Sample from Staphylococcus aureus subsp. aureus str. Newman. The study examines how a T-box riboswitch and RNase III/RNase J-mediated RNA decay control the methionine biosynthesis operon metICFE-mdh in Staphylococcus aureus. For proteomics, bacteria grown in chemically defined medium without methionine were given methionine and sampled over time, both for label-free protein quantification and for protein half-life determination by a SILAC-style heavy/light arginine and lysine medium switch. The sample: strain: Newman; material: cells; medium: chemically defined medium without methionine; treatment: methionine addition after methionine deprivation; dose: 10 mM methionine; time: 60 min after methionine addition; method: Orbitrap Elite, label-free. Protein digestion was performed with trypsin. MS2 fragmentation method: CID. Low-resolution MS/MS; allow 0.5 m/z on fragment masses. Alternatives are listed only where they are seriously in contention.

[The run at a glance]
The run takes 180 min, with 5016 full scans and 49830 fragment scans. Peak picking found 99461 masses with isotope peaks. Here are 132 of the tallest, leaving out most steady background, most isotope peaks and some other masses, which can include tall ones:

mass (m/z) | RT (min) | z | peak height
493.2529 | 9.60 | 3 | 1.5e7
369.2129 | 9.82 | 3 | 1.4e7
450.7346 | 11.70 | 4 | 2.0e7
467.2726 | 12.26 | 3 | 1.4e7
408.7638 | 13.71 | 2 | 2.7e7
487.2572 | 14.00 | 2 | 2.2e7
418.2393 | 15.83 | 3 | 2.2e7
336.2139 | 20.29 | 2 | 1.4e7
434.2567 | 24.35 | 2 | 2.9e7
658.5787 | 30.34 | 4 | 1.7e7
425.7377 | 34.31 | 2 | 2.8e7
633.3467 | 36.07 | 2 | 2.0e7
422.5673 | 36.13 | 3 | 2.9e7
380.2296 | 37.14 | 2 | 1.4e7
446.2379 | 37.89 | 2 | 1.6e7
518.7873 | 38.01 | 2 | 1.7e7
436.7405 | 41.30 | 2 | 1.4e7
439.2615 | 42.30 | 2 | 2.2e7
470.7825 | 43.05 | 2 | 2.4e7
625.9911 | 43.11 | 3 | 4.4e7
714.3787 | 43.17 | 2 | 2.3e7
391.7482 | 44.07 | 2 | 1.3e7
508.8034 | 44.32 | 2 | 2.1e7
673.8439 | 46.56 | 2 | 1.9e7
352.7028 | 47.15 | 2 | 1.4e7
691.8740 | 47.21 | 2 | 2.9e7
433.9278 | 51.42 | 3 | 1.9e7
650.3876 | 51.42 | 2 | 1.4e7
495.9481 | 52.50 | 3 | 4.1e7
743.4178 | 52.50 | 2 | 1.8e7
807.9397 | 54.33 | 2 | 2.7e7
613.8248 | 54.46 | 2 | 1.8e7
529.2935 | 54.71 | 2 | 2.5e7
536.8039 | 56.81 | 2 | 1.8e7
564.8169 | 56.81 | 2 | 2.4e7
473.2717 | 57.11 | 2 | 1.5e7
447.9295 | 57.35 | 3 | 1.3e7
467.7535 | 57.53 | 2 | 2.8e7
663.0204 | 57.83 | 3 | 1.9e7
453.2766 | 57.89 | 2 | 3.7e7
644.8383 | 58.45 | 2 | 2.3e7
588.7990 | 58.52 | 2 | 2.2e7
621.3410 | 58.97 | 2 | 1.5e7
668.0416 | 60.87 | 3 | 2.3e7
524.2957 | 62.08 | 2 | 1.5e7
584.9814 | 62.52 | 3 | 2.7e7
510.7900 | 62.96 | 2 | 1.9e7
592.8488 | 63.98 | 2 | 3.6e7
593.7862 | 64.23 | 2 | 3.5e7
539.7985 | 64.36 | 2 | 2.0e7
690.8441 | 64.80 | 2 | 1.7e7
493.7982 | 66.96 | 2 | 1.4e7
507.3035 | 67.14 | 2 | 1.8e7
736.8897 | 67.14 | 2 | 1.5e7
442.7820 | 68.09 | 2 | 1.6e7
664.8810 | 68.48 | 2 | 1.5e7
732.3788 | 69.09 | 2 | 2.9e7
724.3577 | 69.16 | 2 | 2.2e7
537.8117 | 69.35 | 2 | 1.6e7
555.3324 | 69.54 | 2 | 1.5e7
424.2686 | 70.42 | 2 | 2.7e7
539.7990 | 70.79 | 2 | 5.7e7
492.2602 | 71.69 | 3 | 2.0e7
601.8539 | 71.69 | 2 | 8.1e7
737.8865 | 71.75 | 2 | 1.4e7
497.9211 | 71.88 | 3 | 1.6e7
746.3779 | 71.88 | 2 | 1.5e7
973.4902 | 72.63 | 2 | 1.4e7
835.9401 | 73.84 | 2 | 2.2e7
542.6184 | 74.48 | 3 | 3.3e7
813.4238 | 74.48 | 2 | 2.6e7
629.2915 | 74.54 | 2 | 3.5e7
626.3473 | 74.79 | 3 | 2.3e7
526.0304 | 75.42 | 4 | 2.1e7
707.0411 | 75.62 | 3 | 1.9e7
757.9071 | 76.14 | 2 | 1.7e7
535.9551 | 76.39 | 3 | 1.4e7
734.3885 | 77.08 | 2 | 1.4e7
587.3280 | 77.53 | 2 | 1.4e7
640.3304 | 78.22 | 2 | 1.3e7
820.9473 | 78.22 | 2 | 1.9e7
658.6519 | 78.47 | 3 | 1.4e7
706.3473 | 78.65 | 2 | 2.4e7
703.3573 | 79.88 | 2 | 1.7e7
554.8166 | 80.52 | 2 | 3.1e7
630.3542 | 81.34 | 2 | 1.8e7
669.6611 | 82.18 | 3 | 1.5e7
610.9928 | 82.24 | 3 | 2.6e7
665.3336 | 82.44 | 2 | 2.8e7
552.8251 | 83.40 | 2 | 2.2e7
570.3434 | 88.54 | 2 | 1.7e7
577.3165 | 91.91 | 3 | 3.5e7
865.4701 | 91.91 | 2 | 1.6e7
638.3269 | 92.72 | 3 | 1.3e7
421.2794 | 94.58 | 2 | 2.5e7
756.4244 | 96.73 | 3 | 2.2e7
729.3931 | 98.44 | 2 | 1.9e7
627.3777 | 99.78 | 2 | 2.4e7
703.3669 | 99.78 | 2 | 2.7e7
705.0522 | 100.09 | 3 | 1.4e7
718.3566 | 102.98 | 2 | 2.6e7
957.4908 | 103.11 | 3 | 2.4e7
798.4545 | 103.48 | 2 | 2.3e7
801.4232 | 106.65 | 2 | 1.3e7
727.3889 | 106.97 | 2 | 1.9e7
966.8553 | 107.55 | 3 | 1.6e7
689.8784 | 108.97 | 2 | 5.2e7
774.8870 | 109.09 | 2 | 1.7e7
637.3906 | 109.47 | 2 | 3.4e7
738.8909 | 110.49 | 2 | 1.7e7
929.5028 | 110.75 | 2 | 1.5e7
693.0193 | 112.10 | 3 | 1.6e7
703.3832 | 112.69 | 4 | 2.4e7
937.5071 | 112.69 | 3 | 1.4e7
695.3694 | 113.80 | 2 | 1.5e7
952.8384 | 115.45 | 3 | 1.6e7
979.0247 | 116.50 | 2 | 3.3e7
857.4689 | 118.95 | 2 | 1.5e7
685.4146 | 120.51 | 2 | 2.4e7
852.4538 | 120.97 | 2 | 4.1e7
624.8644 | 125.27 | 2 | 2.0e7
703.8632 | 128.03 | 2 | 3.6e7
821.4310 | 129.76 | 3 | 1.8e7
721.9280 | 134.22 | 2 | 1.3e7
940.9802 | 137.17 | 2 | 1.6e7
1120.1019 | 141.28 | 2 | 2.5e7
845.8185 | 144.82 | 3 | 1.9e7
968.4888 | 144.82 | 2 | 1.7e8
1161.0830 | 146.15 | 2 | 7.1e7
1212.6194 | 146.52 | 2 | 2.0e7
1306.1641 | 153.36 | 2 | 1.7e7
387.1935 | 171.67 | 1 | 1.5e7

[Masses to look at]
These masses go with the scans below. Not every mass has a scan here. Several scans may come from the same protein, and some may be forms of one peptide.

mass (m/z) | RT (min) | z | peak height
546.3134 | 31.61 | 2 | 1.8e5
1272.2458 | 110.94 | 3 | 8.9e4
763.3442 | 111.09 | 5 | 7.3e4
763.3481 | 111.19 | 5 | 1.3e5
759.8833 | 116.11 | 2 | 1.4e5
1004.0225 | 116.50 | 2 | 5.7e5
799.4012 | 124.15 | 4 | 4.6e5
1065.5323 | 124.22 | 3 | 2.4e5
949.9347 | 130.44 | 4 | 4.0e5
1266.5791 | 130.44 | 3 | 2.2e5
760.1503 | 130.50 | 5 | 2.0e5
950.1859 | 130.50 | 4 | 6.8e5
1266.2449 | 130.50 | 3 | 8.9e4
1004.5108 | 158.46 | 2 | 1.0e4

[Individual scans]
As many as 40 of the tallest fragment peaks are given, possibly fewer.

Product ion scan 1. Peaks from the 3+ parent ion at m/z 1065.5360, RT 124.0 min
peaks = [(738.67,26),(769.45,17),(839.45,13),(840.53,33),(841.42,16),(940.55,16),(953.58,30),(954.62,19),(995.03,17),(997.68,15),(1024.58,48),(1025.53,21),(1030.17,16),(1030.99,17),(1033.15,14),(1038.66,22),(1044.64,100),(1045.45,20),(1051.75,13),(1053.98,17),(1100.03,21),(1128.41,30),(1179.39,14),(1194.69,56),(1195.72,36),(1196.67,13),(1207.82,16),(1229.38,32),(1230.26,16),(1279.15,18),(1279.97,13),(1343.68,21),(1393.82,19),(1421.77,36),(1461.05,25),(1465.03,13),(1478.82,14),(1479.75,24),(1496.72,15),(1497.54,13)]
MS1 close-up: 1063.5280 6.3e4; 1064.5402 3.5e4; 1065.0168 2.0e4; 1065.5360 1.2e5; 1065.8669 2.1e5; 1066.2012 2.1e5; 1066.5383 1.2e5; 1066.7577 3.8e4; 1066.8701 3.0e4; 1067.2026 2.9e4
Annotation: 769.45 is y7+ | 840.53 is y8+ +A | 953.58 is y9+ +L | 1024.58 is y10+ +A | 1194.69 is y12+ +GL | 1100.03 is y22++ | 1128.41 is y23++ +G | 1229.38 is y25++ +TT | 1279.15 is y26++ +V | 1343.68 is y27++ +E | 1478.82 is y30++ +DGV | 839.45 is b8+ | 940.55 is b9+ +T | 1461.05 is b29++ | 841.42 is y8+ iso1 | 954.62 is y9+ iso1 | 1025.53 is y10+ iso1 | 1195.72 is y12+ iso1
Peptide call: HTDGVEVTTGPLGQGFSMSVGLALAEDHLAGK (prob. 65%); alternatively HTDGVEVTTGPLGQGFAM(ox)SVGLALAEDHLAGK (prob. 25%)

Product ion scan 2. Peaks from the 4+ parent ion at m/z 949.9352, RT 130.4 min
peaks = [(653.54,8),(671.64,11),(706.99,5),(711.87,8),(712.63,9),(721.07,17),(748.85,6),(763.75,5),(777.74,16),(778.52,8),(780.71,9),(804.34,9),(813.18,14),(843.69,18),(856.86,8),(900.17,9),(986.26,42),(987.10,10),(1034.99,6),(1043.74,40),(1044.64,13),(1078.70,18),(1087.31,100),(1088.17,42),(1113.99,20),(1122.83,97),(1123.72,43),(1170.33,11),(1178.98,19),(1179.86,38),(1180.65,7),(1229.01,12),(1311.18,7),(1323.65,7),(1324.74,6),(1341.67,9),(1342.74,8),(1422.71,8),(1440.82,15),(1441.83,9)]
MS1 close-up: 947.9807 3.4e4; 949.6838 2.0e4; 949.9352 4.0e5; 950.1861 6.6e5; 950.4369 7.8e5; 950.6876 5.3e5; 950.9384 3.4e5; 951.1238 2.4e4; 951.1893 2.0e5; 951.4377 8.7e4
Annotation: 843.69 is y16++ | 900.17 is y17++ +L | 986.26 is y19++ +GD | 1043.74 is y20++ +D | 1087.31 is y21++ +S | 1229.01 is y24++ +VLA | 1341.67 is b11+ | 671.64 is b11++ | 1440.82 is b12+ +V | 721.07 is b12++ | 813.18 is b14++ +LA | 856.86 is b15++ +S | 1170.33 is y23-H2O++ | 777.74 is b7+ or b13++ | 1342.74 is b11+ iso1 | 1441.83 is b12+ iso1
Peptide call: EGYNVVDHYTYVLASDGDLMEGISHEAASFAGHNK (prob. 90%)
Protein: Transketolase (tkt, P66962)

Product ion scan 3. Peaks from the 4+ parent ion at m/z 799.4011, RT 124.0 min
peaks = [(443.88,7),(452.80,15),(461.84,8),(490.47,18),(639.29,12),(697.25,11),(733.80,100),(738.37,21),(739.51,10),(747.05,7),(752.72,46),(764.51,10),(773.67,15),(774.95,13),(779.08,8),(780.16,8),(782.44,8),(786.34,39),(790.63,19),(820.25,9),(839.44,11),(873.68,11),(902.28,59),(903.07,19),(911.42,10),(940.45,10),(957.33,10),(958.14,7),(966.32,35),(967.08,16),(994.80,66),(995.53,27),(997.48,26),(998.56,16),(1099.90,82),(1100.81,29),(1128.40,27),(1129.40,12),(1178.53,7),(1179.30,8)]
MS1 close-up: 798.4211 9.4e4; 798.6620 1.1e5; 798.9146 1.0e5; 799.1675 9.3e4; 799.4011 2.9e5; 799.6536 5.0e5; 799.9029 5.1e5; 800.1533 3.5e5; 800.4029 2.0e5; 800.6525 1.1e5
Annotation: 873.68 is y17++ | 902.28 is y18++ +G | 966.32 is y19++ +Q | 994.80 is y20++ +G | 1099.90 is y22++ +PL | 733.80 is y22+++ | 1128.40 is y23++ +G | 752.72 is y23+++ | 786.34 is y24+++ +T | 639.29 is b6+ | 738.37 is b7+ +V | 839.44 is b8+ +T | 940.45 is b9+ +T | 997.48 is b10+ +G | 697.25 is b14++ | 739.51 is b7+ iso1 | 998.56 is b10+ iso1
Peptide call: HTDGVEVTTGPLGQGFSMSVGLALAEDHLAGK (prob. 50%); alternatively HTDGVEVTTGPLGQGFAM(ox)SVGLALAEDHLAGK (prob. 40%)

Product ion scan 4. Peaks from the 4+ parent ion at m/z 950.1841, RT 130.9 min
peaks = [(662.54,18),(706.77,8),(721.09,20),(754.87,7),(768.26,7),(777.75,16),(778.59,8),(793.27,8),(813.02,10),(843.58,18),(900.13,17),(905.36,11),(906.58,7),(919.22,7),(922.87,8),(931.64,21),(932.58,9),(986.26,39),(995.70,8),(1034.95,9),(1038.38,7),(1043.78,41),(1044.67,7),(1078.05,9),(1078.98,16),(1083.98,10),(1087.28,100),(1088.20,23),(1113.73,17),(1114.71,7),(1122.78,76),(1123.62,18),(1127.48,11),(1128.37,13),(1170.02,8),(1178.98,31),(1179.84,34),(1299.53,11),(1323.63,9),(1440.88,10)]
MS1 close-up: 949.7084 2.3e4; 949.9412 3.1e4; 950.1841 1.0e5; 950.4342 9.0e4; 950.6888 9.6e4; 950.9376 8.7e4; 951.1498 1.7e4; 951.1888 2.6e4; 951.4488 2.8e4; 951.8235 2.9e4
Annotation: 843.58 is y16++ | 900.13 is y17++ +L | 986.26 is y19++ +GD | 1043.78 is y20++ +D | 1087.28 is y21++ +S | 1178.98 is y23++ +LA | 1170.02 is y23-H2O++ | 777.75 is b13++ or y15++ | 1113.73 is b20-H2O++ or y22-H2O++ | 1122.78 is y22++ or b20++
Peptide call: EGYN(deam)VVDHYTYVLASDGDLMEGISHEAASFAGHNK (prob. 35%); alternatively EGYNVVDHYTYVLASDGDLMEGISHEAASFAGHN(deam)K (prob. 25%); alternatively EGYNVVDHYTYVLASDGDLMEGISHEAASFAGHNK picked at isotope +1 (prob. 15%); alternatively another sequence or form (prob. 25%)
Protein: Transketolase (tkt, P66962), if the peptide is right

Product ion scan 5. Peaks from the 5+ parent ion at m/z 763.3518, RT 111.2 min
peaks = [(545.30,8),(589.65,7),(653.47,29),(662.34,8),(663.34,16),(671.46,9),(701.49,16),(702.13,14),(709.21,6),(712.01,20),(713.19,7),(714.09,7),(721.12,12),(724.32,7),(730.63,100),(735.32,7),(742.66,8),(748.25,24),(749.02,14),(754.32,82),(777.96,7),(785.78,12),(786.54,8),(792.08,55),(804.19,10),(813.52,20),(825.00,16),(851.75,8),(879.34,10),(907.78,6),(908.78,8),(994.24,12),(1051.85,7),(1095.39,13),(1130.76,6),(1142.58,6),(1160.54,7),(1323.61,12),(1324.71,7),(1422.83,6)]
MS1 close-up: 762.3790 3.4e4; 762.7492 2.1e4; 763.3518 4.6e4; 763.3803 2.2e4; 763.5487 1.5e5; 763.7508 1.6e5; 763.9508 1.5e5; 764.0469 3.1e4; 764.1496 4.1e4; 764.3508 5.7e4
Annotation: 851.75 is y16++ | 994.24 is y19++ +GDL | 663.34 is y19+++ | 701.49 is y20+++ +D | 1095.39 is y21++ +S | 730.63 is y21+++ | 1130.76 is y22++ +A | 754.32 is y22+++ | 792.08 is y23+++ +L | 825.00 is y24+++ +V | 879.34 is y25+++ +Y | 662.34 is b6+ | 671.46 is b11++ | 721.12 is b12++ +V | 545.30 is b5-H2O+ | 1160.54 is b10-H2O+
Peptide call: EGYNVVDHYTYVLASDGDLM(ox)EGISHEAASFAGHNK (prob. 35%); alternatively another sequence or form (prob. 65%)
Protein: Transketolase (tkt, P66962), if the peptide is right

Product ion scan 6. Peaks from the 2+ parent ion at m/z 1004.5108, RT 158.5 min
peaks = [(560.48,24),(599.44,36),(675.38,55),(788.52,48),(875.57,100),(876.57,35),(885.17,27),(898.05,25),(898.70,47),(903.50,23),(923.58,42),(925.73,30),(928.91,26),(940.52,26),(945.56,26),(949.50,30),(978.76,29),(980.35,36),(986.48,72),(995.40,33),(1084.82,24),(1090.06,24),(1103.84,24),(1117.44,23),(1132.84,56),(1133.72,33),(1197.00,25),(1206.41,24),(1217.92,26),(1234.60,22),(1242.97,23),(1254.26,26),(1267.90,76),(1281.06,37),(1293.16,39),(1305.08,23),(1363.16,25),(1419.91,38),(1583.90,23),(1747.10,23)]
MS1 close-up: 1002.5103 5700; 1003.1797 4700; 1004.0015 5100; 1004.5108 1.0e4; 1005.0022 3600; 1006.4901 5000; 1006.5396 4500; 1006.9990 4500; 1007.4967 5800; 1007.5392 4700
Annotation: 560.48 is y5+ | 675.38 is y6+ +D | 788.52 is y7+ +L | 875.57 is y8+ +S | 1103.84 is y10+ +DI | 1217.92 is y11+ +N | 1419.91 is y13+ +DS | 898.05 is y16++ +VLY | 1132.84 is b10+ | 1747.10 is b16+ | 995.40 is precursor-H2O++ | 876.57 is y8+ iso1 | 1133.72 is b10+ iso1
Peptide call: LVVLYDSNDISLDGELNK picked at isotope +1 (prob. 15%); alternatively LVVLYDSN(deam)DISLDGELNK (prob. 10%); alternatively another sequence or form (prob. 75%)
Protein: Transketolase (tkt, P66962), if the peptide is right

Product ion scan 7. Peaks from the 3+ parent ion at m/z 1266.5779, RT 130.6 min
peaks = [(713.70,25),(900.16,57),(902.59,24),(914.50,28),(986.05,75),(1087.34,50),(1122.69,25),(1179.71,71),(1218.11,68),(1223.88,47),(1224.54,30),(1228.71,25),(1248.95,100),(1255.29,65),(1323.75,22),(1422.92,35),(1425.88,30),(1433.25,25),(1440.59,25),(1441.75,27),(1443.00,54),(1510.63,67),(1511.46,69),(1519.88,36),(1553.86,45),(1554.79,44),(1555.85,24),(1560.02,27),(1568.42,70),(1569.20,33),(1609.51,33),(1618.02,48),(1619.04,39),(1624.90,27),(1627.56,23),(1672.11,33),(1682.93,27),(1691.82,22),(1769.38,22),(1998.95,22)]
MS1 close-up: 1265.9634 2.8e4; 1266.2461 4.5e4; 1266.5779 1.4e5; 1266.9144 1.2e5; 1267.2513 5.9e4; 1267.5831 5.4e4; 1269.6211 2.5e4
Annotation: 902.59 is y9+ | 1425.88 is y14+ | 713.70 is y14++ | 1554.79 is y15+ +E | 900.16 is y17++ +LM | 986.05 is y19++ +GD | 1087.34 is y21++ +SD | 1122.69 is y22++ +A | 1228.71 is y24++ +VL | 1568.42 is y29++ | 1618.02 is y30++ +V | 914.50 is b8+ | 1440.59 is b12+ | 1553.86 is b13+ +L | 1624.90 is b14+ +A | 1998.95 is b18+ | 1672.11 is b31++ | 1433.25 is y27-H2O++ | 1323.75 is b11-H2O+ | 1627.56 is b30-H2O++ | 1555.85 is y15+ iso1
Peptide call: EGYNVVDHYTYVLASDGDLMEGISHEAASFAGHNK picked at isotope +1 (prob. 80%); alternatively another sequence or form (prob. 20%)
Protein: Transketolase (tkt, P66962), if the peptide is right

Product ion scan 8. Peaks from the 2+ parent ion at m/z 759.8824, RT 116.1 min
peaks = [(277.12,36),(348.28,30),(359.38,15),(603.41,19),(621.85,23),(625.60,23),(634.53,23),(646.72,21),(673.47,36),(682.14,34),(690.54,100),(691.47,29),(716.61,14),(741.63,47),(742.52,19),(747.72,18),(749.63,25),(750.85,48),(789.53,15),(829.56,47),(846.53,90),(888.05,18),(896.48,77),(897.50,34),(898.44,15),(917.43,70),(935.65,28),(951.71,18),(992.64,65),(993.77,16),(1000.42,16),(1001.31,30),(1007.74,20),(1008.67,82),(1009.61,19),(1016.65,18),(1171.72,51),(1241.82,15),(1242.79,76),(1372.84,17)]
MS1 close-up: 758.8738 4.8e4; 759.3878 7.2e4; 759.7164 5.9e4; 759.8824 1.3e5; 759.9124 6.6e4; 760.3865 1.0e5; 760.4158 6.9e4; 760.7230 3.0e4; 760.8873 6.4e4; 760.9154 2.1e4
Annotation: 359.38 is y3+ +LVK | 749.63 is y6+ +NYL | 951.71 is y7+ +W(ox) | 1008.67 is y8+ +G | 1171.72 is y9+ +Y | 1242.79 is y10+ +A | 621.85 is y10++ | 277.12 is b2+ +FE | 348.28 is b3+ +A | 1372.84 is b11+ | 750.85 is precursor-H2O++ | 1009.61 is y8+ iso1
Peptide call: FEAYGW(ox)NYLLVK (prob. 70%); alternatively another sequence or form (prob. 30%)
Protein: Transketolase (tkt, P66962), if the peptide is right

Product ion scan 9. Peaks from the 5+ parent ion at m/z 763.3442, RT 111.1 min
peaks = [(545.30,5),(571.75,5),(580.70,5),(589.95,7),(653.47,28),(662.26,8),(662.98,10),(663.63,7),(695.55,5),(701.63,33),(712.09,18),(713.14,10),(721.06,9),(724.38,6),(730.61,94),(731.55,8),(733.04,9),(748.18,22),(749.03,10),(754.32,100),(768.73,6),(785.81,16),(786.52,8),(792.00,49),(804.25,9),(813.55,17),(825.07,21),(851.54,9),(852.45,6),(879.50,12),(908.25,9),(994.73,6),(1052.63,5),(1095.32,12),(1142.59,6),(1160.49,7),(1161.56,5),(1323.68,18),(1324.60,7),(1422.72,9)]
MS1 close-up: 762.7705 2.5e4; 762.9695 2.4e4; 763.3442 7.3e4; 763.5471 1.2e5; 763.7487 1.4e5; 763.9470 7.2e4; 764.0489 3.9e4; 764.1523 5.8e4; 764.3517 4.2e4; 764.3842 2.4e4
Annotation: 851.54 is y16++ | 908.25 is y17++ +L | 701.63 is y20+++ +DGD | 1095.32 is y21++ +S | 730.61 is y21+++ | 754.32 is y22+++ +A | 792.00 is y23+++ +L | 825.07 is y24+++ +V | 879.50 is y25+++ +Y | 662.26 is b6+ | 589.95 is b10++ | 721.06 is b12++ +YV | 545.30 is b5-H2O+ | 1160.49 is b10-H2O+ | 1422.72 is b12-H2O+
Peptide call: EGYNVVDHYTYVLASDGDLM(ox)EGISHEAASFAGHNK (prob. 25%); alternatively EGYNVVDHYTYVLASDGDLMEGISH(ox)EAASFAGHNK (prob. 5%); alternatively EGYNVVDHYTYVLASDGDLMEGISHEAASFAGH(ox)NK (prob. 5%); alternatively another sequence or form (prob. 65%)
Protein: Transketolase (tkt, P66962), if the peptide is right

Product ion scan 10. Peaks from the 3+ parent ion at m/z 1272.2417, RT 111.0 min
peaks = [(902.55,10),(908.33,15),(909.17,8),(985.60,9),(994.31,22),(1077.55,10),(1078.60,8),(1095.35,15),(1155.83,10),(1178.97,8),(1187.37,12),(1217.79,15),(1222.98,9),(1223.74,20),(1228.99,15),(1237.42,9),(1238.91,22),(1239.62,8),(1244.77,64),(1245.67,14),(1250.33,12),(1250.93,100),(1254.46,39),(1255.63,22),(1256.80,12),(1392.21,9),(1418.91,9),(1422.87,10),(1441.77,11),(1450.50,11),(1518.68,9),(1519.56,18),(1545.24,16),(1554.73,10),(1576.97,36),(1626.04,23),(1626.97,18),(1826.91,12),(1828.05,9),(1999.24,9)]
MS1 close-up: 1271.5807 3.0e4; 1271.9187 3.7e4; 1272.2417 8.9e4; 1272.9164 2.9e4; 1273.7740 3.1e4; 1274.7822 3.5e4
Annotation: 908.33 is y17++ | 994.31 is y19++ +GD | 1095.35 is y21++ +SD | 1187.37 is y23++ +LA | 1237.42 is y24++ +V | 1450.50 is y27++ +YTY | 1519.56 is y28++ +H | 1576.97 is y29++ +D | 1626.04 is y30++ +V | 1155.83 is y32+++ +NV | 1077.55 is b9+ | 1826.91 is b16+ | 1239.62 is y12-NH3+ | 985.60 is y19-H2O++ | 1441.77 is y27-H2O++ | 1078.60 is b9+ iso1 | 1828.05 is b16+ iso1
Peptide call: EGYNVVDHYTYVLASDGDLM(ox)EGISHEAASFAGHN(deam)K picked at isotope +1 (prob. 60%); alternatively EGYNVVDHYTYVLASDGDLM(ox)EGISHEAASFAGHNK picked at isotope +2 (prob. 20%); alternatively EGYN(deam)VVDHYTYVLASDGDLM(ox)EGISHEAASFAGHNK picked at isotope +1 (prob. 5%)
Protein: Transketolase (tkt, P66962)

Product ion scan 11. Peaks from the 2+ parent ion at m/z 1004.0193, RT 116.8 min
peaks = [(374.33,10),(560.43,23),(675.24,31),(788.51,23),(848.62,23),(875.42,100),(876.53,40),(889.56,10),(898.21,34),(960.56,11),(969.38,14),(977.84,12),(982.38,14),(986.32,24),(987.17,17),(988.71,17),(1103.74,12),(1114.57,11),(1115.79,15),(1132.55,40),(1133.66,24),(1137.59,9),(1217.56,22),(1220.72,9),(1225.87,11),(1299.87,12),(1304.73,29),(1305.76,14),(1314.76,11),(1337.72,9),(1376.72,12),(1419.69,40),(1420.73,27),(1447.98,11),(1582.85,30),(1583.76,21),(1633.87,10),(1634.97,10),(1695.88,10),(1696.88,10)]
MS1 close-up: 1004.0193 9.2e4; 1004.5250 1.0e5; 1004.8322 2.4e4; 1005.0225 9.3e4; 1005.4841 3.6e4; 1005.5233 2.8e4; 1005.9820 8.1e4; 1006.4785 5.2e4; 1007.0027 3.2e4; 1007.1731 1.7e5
Annotation: 374.33 is y3+ +LNK | 560.43 is y5+ +GE | 675.24 is y6+ +D | 788.51 is y7+ +L | 875.42 is y8+ +S | 988.71 is y9+ +I | 1103.74 is y10+ +D | 1217.56 is y11+ +N | 1304.73 is y12+ +S | 1419.69 is y13+ +D | 1582.85 is y14+ +Y | 1695.88 is y15+ +L | 848.62 is y15++ | 898.21 is y16++ +V | 1132.55 is b10+ | 1447.98 is b13+ +SLD | 1633.87 is b15+ +GE | 1114.57 is b10-H2O+ | 1115.79 is b10-NH3+ | 1314.76 is b12-H2O+ | 876.53 is y8+ iso1 | 1133.66 is b10+ iso1 | 1305.76 is y12+ iso1 | 1420.73 is y13+ iso1 | 1583.76 is y14+ iso1 | 1634.97 is b15+ iso1 | 1696.88 is y15+ iso1
Peptide call: LVVLYDSNDISLDGELNK (prob. 99%)
Protein: Transketolase (tkt, P66962)

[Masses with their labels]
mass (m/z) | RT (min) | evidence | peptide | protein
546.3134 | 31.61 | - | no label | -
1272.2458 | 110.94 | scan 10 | EGYNVVDHYTYVLASDGDLM(ox)EGISHEAASFAGHN(deam)K picked at isotope +1 (uncertain) | tkt
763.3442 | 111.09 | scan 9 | EGYNVVDHYTYVLASDGDLM(ox)EGISHEAASFAGHNK (only a guess) | tkt, if the peptide is right
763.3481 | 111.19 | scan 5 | EGYNVVDHYTYVLASDGDLM(ox)EGISHEAASFAGHNK (only a guess) | tkt, if the peptide is right
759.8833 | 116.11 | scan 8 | FEAYGW(ox)NYLLVK (uncertain) | tkt, if the peptide is right
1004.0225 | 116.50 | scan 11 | LVVLYDSNDISLDGELNK | tkt
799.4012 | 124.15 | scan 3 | HTDGVEVTTGPLGQGFSMSVGLALAEDHLAGK (uncertain) | -
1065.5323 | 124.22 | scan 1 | HTDGVEVTTGPLGQGFSMSVGLALAEDHLAGK (uncertain) | -
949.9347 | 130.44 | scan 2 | EGYNVVDHYTYVLASDGDLMEGISHEAASFAGHNK | tkt
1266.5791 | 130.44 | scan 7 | EGYNVVDHYTYVLASDGDLMEGISHEAASFAGHNK picked at isotope +1 (uncertain) | tkt, if the peptide is right
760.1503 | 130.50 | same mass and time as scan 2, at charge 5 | EGYNVVDHYTYVLASDGDLMEGISHEAASFAGHNK | tkt
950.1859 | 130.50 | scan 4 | EGYN(deam)VVDHYTYVLASDGDLMEGISHEAASFAGHNK (only a guess) | tkt, if the peptide is right
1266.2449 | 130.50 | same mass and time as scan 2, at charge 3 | EGYNVVDHYTYVLASDGDLMEGISHEAASFAGHNK | tkt
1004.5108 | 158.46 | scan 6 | LVVLYDSNDISLDGELNK picked at isotope +1 (only a guess) | tkt, if the peptide is right

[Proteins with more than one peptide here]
- Scans 2, 10 and 11: 2 peptides of Transketolase (tkt, P66962). These scans cover residues 141-175 and 179-196 of its 662 residues. Scans 4, 5, 6, 7, 8 and 9 may belong here too.